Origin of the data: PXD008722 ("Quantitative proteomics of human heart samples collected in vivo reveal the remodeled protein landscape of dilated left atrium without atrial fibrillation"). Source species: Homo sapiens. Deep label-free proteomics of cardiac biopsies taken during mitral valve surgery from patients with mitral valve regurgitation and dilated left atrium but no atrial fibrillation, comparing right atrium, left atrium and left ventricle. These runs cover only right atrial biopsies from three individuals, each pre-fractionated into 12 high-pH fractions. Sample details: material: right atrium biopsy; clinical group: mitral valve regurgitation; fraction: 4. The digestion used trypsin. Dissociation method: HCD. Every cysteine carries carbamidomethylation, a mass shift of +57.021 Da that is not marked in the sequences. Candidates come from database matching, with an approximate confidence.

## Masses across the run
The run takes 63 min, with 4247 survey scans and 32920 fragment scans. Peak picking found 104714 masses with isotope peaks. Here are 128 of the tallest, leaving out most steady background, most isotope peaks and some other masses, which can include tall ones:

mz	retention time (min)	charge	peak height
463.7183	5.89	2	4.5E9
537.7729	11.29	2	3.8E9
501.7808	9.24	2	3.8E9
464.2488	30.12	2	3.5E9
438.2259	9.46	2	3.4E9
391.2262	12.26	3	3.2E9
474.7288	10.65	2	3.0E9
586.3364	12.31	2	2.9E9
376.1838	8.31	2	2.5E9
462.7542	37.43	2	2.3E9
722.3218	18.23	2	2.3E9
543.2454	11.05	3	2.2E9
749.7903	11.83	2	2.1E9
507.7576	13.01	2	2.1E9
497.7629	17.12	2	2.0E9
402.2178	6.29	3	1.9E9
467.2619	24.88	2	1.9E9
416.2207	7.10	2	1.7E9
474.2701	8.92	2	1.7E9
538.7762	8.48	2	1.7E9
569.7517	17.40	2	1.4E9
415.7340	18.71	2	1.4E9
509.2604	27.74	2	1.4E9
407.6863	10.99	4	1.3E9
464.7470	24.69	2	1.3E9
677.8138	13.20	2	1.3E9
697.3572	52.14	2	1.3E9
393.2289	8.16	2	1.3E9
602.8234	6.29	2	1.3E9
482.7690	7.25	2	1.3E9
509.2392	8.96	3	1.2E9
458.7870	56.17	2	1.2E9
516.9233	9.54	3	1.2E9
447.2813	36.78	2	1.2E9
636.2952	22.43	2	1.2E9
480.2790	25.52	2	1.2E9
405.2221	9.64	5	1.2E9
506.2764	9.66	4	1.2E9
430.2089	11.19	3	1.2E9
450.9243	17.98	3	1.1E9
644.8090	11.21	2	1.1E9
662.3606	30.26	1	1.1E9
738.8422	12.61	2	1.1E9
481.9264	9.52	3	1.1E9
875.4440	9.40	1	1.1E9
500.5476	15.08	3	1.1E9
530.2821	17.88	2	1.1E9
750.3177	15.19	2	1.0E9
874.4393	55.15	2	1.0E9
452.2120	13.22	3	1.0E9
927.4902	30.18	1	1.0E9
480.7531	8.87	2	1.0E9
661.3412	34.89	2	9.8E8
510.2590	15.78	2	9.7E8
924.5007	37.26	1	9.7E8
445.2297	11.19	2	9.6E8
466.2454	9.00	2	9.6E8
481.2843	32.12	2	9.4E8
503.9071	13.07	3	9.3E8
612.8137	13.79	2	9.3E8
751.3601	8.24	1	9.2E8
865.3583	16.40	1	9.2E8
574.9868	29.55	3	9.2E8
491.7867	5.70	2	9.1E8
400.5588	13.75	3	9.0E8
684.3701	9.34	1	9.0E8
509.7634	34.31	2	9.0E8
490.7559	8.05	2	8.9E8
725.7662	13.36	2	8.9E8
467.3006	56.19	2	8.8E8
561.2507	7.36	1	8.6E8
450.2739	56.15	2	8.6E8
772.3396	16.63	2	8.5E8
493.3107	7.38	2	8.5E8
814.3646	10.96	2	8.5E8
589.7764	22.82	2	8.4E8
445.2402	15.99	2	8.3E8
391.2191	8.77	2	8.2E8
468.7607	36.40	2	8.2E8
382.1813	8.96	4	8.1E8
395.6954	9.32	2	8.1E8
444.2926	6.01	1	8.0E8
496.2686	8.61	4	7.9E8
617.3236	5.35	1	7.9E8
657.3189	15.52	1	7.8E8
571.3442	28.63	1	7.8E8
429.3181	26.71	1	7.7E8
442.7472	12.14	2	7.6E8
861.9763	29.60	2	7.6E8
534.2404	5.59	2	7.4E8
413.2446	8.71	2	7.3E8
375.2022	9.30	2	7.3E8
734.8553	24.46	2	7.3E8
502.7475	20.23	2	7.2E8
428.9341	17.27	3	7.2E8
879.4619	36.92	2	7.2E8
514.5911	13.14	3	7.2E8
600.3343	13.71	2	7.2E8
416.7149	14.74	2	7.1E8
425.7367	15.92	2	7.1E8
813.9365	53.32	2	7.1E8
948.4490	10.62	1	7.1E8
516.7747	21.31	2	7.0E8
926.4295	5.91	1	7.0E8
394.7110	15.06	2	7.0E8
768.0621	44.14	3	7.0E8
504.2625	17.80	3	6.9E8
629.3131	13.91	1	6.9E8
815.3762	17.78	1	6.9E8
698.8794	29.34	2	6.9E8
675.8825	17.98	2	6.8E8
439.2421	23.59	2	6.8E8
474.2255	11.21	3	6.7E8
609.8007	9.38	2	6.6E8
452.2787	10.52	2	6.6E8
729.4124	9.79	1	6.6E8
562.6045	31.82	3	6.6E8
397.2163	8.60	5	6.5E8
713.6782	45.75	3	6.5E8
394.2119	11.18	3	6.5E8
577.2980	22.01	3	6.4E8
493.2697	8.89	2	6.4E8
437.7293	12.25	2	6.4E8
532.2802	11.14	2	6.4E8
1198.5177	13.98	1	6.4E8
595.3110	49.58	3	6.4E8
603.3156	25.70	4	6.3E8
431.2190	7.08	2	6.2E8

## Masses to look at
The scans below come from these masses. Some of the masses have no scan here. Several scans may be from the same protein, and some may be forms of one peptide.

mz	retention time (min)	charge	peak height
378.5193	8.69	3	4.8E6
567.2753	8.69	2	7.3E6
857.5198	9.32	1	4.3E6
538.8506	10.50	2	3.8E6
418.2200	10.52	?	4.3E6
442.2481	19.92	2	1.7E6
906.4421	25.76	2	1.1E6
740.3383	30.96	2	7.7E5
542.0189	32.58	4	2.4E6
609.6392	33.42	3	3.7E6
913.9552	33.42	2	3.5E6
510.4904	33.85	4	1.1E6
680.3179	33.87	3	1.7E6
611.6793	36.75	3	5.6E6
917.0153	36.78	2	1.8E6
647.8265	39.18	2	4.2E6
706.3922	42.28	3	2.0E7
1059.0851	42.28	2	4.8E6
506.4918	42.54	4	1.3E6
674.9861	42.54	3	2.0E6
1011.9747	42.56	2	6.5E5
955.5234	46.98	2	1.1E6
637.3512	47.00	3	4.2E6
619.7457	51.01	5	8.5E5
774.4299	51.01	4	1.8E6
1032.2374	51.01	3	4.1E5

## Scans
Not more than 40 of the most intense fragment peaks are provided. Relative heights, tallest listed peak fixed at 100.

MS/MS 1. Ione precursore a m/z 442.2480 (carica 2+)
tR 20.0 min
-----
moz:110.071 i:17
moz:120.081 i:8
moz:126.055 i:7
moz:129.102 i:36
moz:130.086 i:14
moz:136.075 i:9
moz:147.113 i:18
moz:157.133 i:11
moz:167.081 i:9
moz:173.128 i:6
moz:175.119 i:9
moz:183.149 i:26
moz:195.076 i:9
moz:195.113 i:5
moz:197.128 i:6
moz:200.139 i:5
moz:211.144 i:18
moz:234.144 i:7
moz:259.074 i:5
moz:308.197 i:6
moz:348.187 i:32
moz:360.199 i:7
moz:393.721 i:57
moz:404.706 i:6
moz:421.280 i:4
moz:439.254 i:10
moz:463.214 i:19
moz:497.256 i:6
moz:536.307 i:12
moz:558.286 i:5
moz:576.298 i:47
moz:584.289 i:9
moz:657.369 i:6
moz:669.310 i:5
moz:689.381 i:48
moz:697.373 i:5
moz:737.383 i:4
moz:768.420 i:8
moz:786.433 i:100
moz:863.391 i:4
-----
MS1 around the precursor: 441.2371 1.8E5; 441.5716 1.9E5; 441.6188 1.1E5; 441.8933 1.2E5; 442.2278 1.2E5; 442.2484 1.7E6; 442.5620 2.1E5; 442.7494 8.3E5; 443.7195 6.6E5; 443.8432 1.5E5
Marked peaks: 129.102 y1-H2O, 130.086 y1-NH3, 147.113 y1, 183.149 int. PL-CO, 195.113 b2, 211.144 int. PL, 234.144 y2, 308.197 b3, 348.187 y4, 393.721 y8²⁺, 421.280 b4, 439.254 int. PLLD, 463.214 y5, 536.307 b5, 558.286 y6-H2O, 576.298 y6, 689.381 y7, 737.383 b8, 768.420 y8-H2O, 786.433 y8
Leading candidate: PPLLDGGSK
Estimated probability: 0.99

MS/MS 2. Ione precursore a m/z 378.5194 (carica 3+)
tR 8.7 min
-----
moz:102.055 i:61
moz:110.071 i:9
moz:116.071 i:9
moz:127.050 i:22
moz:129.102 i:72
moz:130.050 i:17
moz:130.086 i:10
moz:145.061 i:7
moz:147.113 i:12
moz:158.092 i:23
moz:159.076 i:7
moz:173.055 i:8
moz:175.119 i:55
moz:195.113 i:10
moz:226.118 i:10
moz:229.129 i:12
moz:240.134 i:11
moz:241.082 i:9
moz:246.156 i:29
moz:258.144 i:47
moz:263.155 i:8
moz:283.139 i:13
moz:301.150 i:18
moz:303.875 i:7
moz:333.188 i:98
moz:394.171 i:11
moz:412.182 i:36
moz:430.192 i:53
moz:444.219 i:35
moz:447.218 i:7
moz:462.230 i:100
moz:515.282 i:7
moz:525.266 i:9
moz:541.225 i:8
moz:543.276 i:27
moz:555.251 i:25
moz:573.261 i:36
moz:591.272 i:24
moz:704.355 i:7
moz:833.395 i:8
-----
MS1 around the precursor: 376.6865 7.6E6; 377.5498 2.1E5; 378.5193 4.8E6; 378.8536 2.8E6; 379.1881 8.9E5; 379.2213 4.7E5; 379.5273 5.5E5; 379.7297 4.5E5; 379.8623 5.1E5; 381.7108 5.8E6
Marked peaks: 102.055 imm E, 145.061 a2, 158.092 y1-NH3, 159.076 int. SA, 173.055 b2, 175.119 y1, 229.129 y2-NH3, 240.134 int. KE-H2O, 246.156 y2, 258.144 int. KE, 283.139 b3-H2O, 301.150 b3, 333.188 y3, 412.182 b4-H2O, 430.192 b4, 444.219 y4-H2O, 462.230 y4, 515.282 a5, 525.266 b5-H2O, 543.276 b5, 573.261 y5-H2O, 591.272 y5, 704.355 y6, 833.395 y7
Leading candidate: GDKEIEESAR
Estimated probability: 0.99

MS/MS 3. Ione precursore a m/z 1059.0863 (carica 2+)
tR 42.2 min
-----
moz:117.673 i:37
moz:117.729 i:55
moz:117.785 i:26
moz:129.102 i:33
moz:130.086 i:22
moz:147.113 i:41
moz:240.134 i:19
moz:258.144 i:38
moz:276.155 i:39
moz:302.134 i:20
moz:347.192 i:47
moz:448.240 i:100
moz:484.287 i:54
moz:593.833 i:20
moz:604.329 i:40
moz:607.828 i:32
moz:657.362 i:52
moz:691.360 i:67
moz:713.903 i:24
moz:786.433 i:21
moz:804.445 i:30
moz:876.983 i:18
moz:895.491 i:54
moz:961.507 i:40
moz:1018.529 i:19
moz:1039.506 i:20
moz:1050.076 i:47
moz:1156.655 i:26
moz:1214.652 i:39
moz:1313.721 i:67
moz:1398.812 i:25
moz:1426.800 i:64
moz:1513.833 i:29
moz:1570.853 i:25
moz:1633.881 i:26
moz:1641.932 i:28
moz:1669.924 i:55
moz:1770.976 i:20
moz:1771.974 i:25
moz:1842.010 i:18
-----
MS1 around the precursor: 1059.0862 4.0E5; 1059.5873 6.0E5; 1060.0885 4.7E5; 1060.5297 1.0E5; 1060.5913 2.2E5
Marked peaks: 129.102 y1-H2O, 130.086 y1-NH3, 147.113 y1, 258.144 y2-H2O, 276.155 y2, 302.134 int. TAE, 347.192 y3, 448.240 y4, 484.287 b4, 604.329 y6, 607.828 b12²⁺, 657.362 b13²⁺, 691.360 y7, 713.903 b14²⁺, 786.433 y8-H2O, 804.445 y8, 876.983 b18-H2O²⁺, 895.491 y18²⁺, 961.507 b9, 1018.529 b10, 1050.076 parent-H2O²⁺, 1156.655 y12, 1214.652 b12, 1313.721 b13, 1398.812 a14, 1426.800 b14, 1513.833 b15, 1570.853 b16, 1633.881 y17, 1641.932 a17, 1669.924 b17, 1770.976 b18, 1771.974 y18-H2O, 1842.010 b19
Leading candidate: VLDRPGPPEGPVVISGVTAEK
Estimated probability: 0.99

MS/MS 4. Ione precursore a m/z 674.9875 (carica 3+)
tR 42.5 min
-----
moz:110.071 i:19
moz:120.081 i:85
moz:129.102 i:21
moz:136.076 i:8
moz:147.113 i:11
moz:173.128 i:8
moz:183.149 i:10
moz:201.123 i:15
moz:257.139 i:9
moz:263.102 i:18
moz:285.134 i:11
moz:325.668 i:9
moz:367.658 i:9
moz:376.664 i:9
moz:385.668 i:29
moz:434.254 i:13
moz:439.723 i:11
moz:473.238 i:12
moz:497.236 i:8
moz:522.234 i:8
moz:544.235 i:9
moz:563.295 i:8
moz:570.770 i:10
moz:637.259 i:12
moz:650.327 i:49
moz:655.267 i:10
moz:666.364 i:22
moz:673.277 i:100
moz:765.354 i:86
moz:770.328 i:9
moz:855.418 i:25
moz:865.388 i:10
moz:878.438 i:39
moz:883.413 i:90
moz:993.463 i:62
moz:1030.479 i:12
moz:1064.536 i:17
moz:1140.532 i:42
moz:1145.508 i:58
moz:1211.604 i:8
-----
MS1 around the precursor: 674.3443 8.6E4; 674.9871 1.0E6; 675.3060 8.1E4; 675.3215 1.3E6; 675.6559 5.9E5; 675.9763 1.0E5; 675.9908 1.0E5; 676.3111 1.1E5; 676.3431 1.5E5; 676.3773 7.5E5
Marked peaks: 120.081 imm F, 129.102 y1-H2O, 147.113 y1, 263.102 int. FD, 325.668 y5²⁺, 376.664 b6-H2O²⁺, 385.668 b6²⁺, 434.254 y3, 439.723 y7²⁺, 473.238 int. PLFD, 497.236 y8²⁺, 544.235 b4, 563.295 y4, 570.770 y9²⁺, 650.327 y5, 655.267 b5-H2O, 673.277 b5, 765.354 y6, 770.328 b6, 855.418 a7, 878.438 y7, 883.413 b7, 993.463 y8, 1030.479 b8, 1140.532 y9, 1145.508 b9
Leading candidate: EREEEPLFDIDSEMRK
Estimated probability: 0.99

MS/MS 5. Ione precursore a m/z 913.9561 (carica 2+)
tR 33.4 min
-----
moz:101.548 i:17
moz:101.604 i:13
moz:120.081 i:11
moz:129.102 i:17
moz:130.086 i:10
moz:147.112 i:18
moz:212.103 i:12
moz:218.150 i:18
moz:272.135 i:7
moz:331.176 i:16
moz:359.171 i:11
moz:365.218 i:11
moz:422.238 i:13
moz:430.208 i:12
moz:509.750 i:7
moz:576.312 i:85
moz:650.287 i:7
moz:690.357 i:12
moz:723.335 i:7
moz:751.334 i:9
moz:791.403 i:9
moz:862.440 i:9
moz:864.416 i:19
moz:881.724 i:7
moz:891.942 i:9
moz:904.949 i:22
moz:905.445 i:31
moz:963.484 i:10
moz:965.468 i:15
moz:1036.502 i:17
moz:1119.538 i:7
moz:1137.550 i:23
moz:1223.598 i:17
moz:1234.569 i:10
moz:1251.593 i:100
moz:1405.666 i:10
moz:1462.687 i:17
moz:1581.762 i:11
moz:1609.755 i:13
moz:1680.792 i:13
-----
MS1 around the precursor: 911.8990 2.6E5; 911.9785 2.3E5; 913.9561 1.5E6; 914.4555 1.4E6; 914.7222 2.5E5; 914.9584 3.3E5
Marked peaks: 120.081 imm F, 129.102 y1-H2O, 130.086 y1-NH3, 147.112 y1, 212.103 int. NP, 218.150 y2, 272.135 b2, 331.176 a3, 359.171 b3, 365.218 y3, 422.238 y4, 430.208 int. PGGFA, 509.750 b10-H2O²⁺, 576.312 y6, 650.287 b6, 690.357 y7, 723.335 b15-NH3²⁺, 751.334 b7, 791.403 y8, 862.440 y9, 864.416 b8, 904.949 parent-H2O²⁺, 905.445 parent-NH3²⁺, 963.484 y10, 965.468 b9, 1036.502 b10, 1119.538 b11-H2O, 1137.550 b11, 1223.598 a12, 1234.569 b12-NH3, 1251.593 b12, 1405.666 b14, 1462.687 b15, 1581.762 a16, 1609.755 b16, 1680.792 b17
Leading candidate: RDSGAYTLTATNPGGFAK
Estimated probability: 0.99

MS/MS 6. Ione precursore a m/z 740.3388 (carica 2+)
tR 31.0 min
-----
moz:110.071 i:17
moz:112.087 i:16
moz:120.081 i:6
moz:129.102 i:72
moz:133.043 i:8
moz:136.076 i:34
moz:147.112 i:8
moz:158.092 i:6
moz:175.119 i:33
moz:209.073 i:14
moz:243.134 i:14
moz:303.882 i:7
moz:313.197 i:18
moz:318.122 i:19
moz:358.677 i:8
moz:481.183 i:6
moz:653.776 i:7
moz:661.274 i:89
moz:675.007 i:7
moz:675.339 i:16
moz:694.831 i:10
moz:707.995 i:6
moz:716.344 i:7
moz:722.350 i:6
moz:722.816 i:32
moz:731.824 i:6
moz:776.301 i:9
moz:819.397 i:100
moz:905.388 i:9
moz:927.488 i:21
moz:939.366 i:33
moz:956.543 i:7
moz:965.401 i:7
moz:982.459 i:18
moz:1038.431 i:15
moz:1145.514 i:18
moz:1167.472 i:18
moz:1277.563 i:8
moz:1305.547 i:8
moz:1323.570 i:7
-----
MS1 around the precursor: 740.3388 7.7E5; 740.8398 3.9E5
Marked peaks: 112.087 imm R-NH3, 129.102 a2, 133.043 imm C(cam), 136.076 imm Y, 158.092 y1-NH3, 175.119 y1, 313.197 b3, 318.122 y2-NH3, 481.183 y3-NH3, 653.776 y9-NH3²⁺, 661.274 y4, 731.824 parent-NH3²⁺, 776.301 y5, 819.397 b7, 939.366 y6, 982.459 b8, 1038.431 y7, 1145.514 b9, 1167.472 y8, 1277.563 a10, 1305.547 b10, 1323.570 y9
Leading candidate: GVREVYDYYCR
Estimated probability: 0.99

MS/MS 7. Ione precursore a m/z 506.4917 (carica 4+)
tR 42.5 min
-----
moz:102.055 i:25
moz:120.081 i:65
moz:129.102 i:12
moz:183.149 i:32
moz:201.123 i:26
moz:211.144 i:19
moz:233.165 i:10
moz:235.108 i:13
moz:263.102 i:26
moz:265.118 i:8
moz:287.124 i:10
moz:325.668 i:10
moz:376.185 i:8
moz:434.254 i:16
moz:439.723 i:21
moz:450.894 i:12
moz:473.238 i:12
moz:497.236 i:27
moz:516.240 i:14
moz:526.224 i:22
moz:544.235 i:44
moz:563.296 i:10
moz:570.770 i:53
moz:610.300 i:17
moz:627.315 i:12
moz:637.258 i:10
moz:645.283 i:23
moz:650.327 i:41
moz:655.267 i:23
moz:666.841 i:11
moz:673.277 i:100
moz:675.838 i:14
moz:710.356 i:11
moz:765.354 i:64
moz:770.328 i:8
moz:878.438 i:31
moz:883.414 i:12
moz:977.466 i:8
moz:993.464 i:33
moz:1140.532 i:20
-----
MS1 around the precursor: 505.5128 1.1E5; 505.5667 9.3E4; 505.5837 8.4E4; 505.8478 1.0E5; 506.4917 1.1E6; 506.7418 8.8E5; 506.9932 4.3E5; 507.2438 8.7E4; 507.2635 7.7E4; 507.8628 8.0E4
Same neutral mass as scan 4, at another charge and at about the same time. Recurring here: scan 4's y5²⁺, y6, y7, y7²⁺, y8, y8²⁺, y9 and y9²⁺.
Marked peaks: 102.055 a1, 120.081 imm F, 129.102 y1-H2O, 183.149 int. PL-CO, 211.144 int. PL, 235.108 int. FD-CO, 263.102 int. FD, 325.668 y5²⁺, 376.185 int. LFD, 434.254 y3, 439.723 y7²⁺, 450.894 y11³⁺, 473.238 int. PLFD, 497.236 y8²⁺, 516.240 a4, 526.224 b4-H2O, 544.235 b4, 563.296 y4, 570.770 y9²⁺, 627.315 y10²⁺, 645.283 a5, 650.327 y5, 655.267 b5-H2O, 673.277 b5, 675.838 y11²⁺, 765.354 y6, 770.328 b6, 878.438 y7, 883.414 b7, 993.464 y8, 1140.532 y9
Leading candidate: EREEEPLFDIDSEMRK
Estimated probability: 0.99

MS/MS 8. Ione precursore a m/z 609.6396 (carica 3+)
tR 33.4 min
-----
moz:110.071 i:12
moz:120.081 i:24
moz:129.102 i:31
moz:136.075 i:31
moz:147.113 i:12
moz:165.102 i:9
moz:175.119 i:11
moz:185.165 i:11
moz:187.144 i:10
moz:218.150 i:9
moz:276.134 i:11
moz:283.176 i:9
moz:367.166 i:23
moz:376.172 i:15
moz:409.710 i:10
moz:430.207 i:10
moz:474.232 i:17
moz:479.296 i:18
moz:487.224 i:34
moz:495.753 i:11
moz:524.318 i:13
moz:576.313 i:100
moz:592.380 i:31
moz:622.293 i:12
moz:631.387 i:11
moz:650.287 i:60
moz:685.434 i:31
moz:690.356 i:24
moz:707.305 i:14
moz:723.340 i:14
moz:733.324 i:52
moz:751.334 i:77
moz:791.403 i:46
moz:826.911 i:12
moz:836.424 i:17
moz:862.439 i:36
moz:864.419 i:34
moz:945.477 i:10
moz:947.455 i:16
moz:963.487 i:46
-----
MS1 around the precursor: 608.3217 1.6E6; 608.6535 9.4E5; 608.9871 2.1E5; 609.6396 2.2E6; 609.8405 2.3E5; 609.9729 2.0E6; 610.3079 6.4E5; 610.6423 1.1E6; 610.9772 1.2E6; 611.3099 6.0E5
Same neutral mass as scan 5, at another charge and at about the same time. Recurring here: that scan's b8, y1, y2, y6, y7, y8, y9 and y10.
Marked peaks: 120.081 imm F, 129.102 y1-H2O, 136.075 imm Y, 147.113 y1, 218.150 y2, 276.134 int. GFA, 367.166 b7-H2O²⁺, 376.172 b7²⁺, 430.207 int. PGGFA, 474.232 b9-H2O²⁺, 487.224 b5, 576.313 y6, 622.293 a6, 650.287 b6, 690.356 y7, 723.340 b15-NH3²⁺, 733.324 b7-H2O, 751.334 b7, 791.403 y8, 836.424 a8, 862.439 y9, 864.419 b8, 945.477 y10-H2O, 947.455 b9-H2O, 963.487 y10
Leading candidate: RDSGAYTLTATNPGGFAK
Estimated probability: 0.99

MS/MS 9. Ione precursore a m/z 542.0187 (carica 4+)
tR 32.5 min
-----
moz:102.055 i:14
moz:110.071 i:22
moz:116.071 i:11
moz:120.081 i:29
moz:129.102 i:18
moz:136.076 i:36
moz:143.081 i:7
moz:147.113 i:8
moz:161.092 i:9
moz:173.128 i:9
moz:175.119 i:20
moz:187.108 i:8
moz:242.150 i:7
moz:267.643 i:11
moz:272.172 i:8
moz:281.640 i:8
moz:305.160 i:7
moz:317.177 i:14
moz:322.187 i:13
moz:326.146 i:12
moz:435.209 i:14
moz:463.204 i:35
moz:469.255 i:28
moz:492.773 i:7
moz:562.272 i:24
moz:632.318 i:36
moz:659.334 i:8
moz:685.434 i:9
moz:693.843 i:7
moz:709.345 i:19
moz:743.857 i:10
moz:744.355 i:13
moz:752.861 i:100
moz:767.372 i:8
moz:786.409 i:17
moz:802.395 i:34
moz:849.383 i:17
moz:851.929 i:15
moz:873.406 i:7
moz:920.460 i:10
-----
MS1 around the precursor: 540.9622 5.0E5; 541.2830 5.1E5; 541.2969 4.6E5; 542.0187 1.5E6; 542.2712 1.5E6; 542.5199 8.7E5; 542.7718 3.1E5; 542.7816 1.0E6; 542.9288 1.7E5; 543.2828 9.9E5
Marked peaks: 102.055 imm E, 110.071 imm H, 120.081 imm F, 136.076 imm Y, 161.092 a2, 175.119 y1, 187.108 int. VS, 281.640 b5²⁺, 305.160 y2-NH3, 322.187 y2, 326.146 b3, 435.209 a4, 463.204 b4, 469.255 y3, 562.272 b5, 632.318 y4, 659.334 b12²⁺, 693.843 b13-H2O²⁺, 709.345 y11²⁺, 743.857 y12-H2O²⁺, 744.355 y12-NH3²⁺, 752.861 y12²⁺, 767.372 b14²⁺, 802.395 y13²⁺, 851.929 y14²⁺, 920.460 y15²⁺
Leading candidate: STHHVVSGLRENSEYFFR
Estimated probability: 0.99

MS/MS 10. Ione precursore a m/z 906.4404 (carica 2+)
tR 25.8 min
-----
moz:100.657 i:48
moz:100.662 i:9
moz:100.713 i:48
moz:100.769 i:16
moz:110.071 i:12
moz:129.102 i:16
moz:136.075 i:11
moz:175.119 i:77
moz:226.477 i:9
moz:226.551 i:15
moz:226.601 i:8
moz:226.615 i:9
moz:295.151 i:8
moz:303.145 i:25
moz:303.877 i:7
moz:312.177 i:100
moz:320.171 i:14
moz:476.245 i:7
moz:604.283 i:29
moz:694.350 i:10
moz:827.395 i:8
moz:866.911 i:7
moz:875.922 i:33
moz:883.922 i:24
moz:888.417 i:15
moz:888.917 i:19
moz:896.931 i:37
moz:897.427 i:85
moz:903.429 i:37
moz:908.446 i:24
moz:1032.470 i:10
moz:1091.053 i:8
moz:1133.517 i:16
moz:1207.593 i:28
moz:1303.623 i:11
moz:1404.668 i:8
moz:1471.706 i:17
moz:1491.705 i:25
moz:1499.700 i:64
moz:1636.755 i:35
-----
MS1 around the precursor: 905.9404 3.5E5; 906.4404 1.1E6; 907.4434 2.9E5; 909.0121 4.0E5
Marked peaks: 110.071 imm H, 136.075 imm Y, 175.119 y1, 295.151 y2-NH3, 303.145 b2-NH3, 312.177 y2, 320.171 b2, 604.283 y4, 896.931 parent-H2O²⁺, 897.427 parent-NH3²⁺, 903.429 y7, 908.446 b8, 1032.470 y8, 1133.517 y9, 1207.593 b11, 1303.623 y11, 1404.668 y12, 1471.706 a13, 1491.705 y13, 1499.700 b13, 1636.755 b14
Leading candidate: YRSTGLTEGLEYEHR with an M+1 precursor
Estimated probability: 0.99

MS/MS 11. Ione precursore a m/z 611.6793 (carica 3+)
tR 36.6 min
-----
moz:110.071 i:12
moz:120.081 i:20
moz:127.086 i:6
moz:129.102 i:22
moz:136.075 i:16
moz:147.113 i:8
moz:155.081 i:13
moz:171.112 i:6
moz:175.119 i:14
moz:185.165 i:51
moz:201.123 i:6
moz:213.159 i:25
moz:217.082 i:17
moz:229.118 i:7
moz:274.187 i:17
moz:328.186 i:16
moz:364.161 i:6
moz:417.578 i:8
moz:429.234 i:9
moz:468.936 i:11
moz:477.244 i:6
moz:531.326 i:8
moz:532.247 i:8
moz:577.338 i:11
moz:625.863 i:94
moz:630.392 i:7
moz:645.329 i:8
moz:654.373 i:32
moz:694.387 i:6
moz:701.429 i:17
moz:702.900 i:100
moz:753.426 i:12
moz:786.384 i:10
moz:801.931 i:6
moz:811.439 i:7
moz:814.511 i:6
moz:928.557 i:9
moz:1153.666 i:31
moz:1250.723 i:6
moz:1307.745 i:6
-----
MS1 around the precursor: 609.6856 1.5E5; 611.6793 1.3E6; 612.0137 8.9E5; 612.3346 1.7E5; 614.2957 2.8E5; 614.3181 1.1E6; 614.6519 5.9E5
Marked peaks: 127.086 int. PG-CO, 155.081 int. PG, 171.112 int. AV, 175.119 y1, 185.165 a2, 201.123 int. LD-CO, 213.159 b2, 217.082 int. DT, 229.118 int. LD, 274.187 y2, 328.186 b3, 429.234 b4, 477.244 int. PGPPQ, 531.326 y4, 577.338 y10²⁺, 625.863 y11²⁺, 630.392 y5, 654.373 y12²⁺, 694.387 y13-NH3²⁺, 701.429 y6, 702.900 y13²⁺, 753.426 y14²⁺, 801.931 y15-H2O²⁺, 814.511 y7, 928.557 y8, 1153.666 y10, 1250.723 y11, 1307.745 y12
Leading candidate: VLDTPGPPQNLAVKEVR
Estimated probability: 0.99

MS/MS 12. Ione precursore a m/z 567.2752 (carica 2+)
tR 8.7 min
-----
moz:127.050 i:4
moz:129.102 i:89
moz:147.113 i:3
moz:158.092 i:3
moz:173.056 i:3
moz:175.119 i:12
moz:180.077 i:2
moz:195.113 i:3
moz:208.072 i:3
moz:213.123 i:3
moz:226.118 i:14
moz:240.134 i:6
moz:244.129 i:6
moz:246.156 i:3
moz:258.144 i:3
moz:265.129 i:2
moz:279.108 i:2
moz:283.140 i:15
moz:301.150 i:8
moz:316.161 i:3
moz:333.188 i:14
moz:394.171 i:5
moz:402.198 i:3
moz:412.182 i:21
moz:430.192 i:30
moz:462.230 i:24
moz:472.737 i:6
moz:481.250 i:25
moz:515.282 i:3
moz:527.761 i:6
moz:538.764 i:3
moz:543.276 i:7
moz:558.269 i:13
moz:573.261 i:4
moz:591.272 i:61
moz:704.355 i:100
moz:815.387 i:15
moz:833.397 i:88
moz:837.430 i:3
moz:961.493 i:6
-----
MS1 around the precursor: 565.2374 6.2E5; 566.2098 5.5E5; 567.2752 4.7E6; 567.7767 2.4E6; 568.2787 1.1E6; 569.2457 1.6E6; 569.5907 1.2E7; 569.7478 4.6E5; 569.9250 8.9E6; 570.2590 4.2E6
The same neutral mass as scan 2, at another charge and at about the same time. Recurring here: that scan's b5, y1, y2, y3, y4, y5, y6 and y7.
Marked peaks: 158.092 y1-NH3, 173.056 b2, 175.119 y1, 240.134 int. KE-H2O, 244.129 int. DK, 246.156 y2, 258.144 int. KE, 283.140 b3-H2O, 301.150 b3, 316.161 y3-NH3, 333.188 y3, 402.198 a4, 412.182 b4-H2O, 430.192 b4, 462.230 y4, 472.737 y8-NH3²⁺, 481.250 y8²⁺, 515.282 a5, 538.764 y9²⁺, 543.276 b5, 558.269 parent-H2O²⁺, 573.261 y5-H2O, 591.272 y5, 704.355 y6, 815.387 y7-H2O, 833.397 y7, 961.493 y8
Leading candidate: GDKEIEESAR
Estimated probability: 0.99

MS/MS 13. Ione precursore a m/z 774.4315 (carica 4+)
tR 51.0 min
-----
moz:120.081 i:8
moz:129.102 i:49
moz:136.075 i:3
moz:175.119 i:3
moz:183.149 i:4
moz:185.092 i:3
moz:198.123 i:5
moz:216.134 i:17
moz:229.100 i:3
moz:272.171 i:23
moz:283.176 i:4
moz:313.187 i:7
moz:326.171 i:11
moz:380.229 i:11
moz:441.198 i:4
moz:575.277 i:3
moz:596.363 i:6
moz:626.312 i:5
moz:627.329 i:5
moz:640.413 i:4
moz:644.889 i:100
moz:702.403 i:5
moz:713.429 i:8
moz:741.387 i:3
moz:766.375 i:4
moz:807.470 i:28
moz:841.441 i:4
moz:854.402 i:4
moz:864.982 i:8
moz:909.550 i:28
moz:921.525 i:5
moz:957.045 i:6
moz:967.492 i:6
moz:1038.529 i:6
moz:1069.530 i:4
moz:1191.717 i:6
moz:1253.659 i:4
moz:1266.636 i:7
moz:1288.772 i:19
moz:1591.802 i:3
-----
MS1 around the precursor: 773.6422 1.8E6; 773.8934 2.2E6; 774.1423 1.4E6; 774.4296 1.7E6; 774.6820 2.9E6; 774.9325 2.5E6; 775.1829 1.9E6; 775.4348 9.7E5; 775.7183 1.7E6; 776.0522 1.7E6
Marked peaks: 175.119 y1, 185.092 int. PS, 198.123 b2-H2O, 216.134 b2, 229.100 int. PM, 283.176 int. PGK, 313.187 b3, 326.171 int. LDP, 380.229 int. PPGK, 441.198 int. DPID, 596.363 y11²⁺, 626.312 int. PSKPSE, 627.329 b12²⁺, 644.889 y12²⁺, 702.403 y13²⁺, 713.429 y6, 741.387 b14²⁺, 807.470 y15²⁺, 841.441 b8, 864.982 y16²⁺, 909.550 y8, 921.525 y17²⁺, 957.045 y18²⁺, 1069.530 b10, 1191.717 y11, 1253.659 b12, 1288.772 y12
Leading candidate: SKPSKPSEPMLALDPIDPPGKPVPLNITR
Estimated probability: 0.99

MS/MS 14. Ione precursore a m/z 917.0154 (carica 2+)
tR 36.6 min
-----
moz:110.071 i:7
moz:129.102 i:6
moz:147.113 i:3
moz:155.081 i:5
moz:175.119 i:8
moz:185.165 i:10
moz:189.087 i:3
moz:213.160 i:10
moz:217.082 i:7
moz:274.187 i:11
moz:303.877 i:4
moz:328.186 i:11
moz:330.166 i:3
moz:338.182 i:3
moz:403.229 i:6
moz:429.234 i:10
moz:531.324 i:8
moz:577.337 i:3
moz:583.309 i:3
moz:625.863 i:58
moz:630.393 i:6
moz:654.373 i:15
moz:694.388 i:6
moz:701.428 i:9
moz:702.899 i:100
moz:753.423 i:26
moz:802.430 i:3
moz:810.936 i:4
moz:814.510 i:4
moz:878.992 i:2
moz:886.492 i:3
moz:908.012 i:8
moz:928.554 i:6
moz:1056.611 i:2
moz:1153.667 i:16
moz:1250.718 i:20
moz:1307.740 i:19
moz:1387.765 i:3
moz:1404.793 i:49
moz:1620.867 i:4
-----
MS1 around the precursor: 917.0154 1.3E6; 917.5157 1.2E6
The same neutral mass as scan 11, in a different charge state and at about the same time. The peaks in common include scan 11's y10, y10²⁺, y11, y11²⁺, y12, y12²⁺, y13²⁺ and y14²⁺.
Marked peaks: 155.081 int. PG, 175.119 y1, 185.165 a2, 189.087 int. DT-CO, 213.160 b2, 217.082 int. DT, 274.187 y2, 328.186 b3, 330.166 int. LDT, 403.229 y3, 429.234 b4, 531.324 y4, 577.337 y10²⁺, 583.309 b6, 625.863 y11²⁺, 630.393 y5, 654.373 y12²⁺, 694.388 y13-NH3²⁺, 701.428 y6, 702.899 y13²⁺, 753.423 y14²⁺, 802.430 y15-NH3²⁺, 810.936 y15²⁺, 814.510 y7, 908.012 parent-H2O²⁺, 928.554 y8, 1056.611 y9, 1153.667 y10, 1250.718 y11, 1307.740 y12, 1387.765 y13-NH3, 1404.793 y13, 1620.867 y15
Leading candidate: VLDTPGPPQNLAVKEVR
Estimated probability: 0.99

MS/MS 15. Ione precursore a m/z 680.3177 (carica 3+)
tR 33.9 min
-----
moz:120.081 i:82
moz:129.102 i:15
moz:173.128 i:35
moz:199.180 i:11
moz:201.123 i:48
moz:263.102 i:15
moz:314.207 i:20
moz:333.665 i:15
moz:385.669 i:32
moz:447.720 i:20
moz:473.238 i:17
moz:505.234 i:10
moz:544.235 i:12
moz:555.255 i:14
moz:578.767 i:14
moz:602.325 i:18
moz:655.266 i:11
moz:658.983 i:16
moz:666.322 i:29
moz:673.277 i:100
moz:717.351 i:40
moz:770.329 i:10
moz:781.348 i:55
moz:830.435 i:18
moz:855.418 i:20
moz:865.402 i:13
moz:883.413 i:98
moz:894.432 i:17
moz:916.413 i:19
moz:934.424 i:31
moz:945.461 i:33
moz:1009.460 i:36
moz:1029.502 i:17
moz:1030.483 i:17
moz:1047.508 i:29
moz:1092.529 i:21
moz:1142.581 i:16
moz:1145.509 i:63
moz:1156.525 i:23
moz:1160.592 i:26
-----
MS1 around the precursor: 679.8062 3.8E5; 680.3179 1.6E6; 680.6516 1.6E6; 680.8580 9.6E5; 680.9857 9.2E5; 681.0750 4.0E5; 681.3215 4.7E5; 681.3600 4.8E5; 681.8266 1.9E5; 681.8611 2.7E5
Against scan 4, the neutral mass is about 15.99 Da heavier. Recurring here: that scan's b4, b5, b6, b6²⁺, b7, b8 and b9. Moved by the same mass, divided by the ion's charge: scan 4's y5 to 666.322, y5²⁺ to 333.665, y6 to 781.348, y7 to 894.432, y7²⁺ to 447.720.
Marked peaks: 120.081 imm F, 129.102 y1-H2O, 263.102 int. FD, 333.665 y5²⁺, 385.669 b6²⁺, 447.720 y7²⁺, 473.238 y8-CH4SO²⁺, 505.234 y8²⁺, 544.235 b4, 578.767 y9²⁺, 602.325 y5-CH4SO, 655.266 b5-H2O, 658.983 parent-CH4SO³⁺, 666.322 y5, 673.277 b5, 717.351 y6-CH4SO, 770.329 b6, 781.348 y6, 830.435 y7-CH4SO, 855.418 a7, 865.402 b7-H2O, 883.413 b7, 894.432 y7, 945.461 y8-CH4SO, 1009.460 y8, 1030.483 b8, 1092.529 y9-CH4SO, 1145.509 b9, 1156.525 y9
Leading candidate: EREEEPLFDIDSEM[Oxidation]RK
Estimated probability: 0.99

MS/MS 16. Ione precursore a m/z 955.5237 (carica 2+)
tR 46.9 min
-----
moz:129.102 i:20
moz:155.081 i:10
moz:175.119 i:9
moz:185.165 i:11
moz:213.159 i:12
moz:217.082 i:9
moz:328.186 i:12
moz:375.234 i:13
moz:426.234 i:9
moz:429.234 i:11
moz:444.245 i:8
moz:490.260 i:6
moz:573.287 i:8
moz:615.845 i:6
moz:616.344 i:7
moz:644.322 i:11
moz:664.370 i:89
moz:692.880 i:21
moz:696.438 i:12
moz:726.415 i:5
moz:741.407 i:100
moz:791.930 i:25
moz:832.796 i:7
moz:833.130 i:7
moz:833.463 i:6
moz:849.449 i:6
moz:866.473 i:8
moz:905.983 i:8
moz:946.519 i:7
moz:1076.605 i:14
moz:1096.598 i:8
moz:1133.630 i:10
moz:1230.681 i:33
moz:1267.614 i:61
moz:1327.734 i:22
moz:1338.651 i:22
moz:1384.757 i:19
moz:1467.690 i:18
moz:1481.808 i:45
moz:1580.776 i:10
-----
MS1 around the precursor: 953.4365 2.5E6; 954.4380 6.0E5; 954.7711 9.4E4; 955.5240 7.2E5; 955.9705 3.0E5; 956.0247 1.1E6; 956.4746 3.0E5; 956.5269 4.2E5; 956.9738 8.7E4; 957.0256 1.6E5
Marked peaks: 155.081 int. PG, 175.119 y1, 185.165 a2, 213.159 b2, 217.082 int. DT, 328.186 b3, 375.234 y3, 429.234 b4, 444.245 int. KDVT, 490.260 y4, 615.845 y11²⁺, 616.344 y11²⁺ M+1, 664.370 y12²⁺, 692.880 y13²⁺, 741.407 y14²⁺, 791.930 y15²⁺, 849.449 y16²⁺, 866.473 y7, 905.983 y17²⁺, 946.519 parent-H2O²⁺, 1076.605 y9, 1133.630 y10, 1230.681 y11, 1327.734 y12, 1384.757 y13, 1481.808 y14
Leading candidate: VLDTPGPPGPITFKDVTR
Estimated probability: 0.99

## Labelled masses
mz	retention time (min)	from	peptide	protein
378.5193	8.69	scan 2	GDKEIEESAR	TTN
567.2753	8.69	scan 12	GDKEIEESAR	TTN
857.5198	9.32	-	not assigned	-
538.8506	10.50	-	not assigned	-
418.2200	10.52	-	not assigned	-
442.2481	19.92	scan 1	PPLLDGGSK	TTN
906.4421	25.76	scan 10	YRSTGLTEGLEYEHR with an M+1 precursor	TTN
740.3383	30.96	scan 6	GVREVYDYYCR	TTN
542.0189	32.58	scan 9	STHHVVSGLRENSEYFFR	TTN
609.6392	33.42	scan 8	RDSGAYTLTATNPGGFAK	TTN
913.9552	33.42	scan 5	RDSGAYTLTATNPGGFAK	TTN
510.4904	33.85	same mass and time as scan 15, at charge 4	EREEEPLFDIDSEM[Oxidation]RK	TTN
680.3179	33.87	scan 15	EREEEPLFDIDSEM[Oxidation]RK	TTN
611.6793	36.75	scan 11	VLDTPGPPQNLAVKEVR	TTN
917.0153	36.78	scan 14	VLDTPGPPQNLAVKEVR	TTN
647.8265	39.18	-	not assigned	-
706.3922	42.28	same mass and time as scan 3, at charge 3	VLDRPGPPEGPVVISGVTAEK	TTN
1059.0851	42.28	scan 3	VLDRPGPPEGPVVISGVTAEK	TTN
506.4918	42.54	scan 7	EREEEPLFDIDSEMRK	TTN
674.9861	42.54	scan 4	EREEEPLFDIDSEMRK	TTN
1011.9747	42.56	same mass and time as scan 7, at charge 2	EREEEPLFDIDSEMRK	TTN
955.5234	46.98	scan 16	VLDTPGPPGPITFKDVTR	TTN
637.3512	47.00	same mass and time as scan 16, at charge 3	VLDTPGPPGPITFKDVTR	TTN
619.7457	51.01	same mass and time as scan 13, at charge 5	SKPSKPSEPMLALDPIDPPGKPVPLNITR	TTN
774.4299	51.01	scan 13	SKPSKPSEPMLALDPIDPPGKPVPLNITR	TTN
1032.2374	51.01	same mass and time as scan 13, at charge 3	SKPSKPSEPMLALDPIDPPGKPVPLNITR	TTN

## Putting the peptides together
- Scans 1, 2, 3, 4, 5, 6, 7, 8, 9, 10, 11, 12, 13, 14, 15 and 16: 11 peptides of Titin (TTN, Q8WZ42). These scans cover residues 22269-22297, 22454-22471, 22901-22909, 23560-23580, 24589-24598, 25039-25055, 27106-27121, 27356-27373, 29372-29389, 30918-30932 and 32587-32597 of its 34350 residues.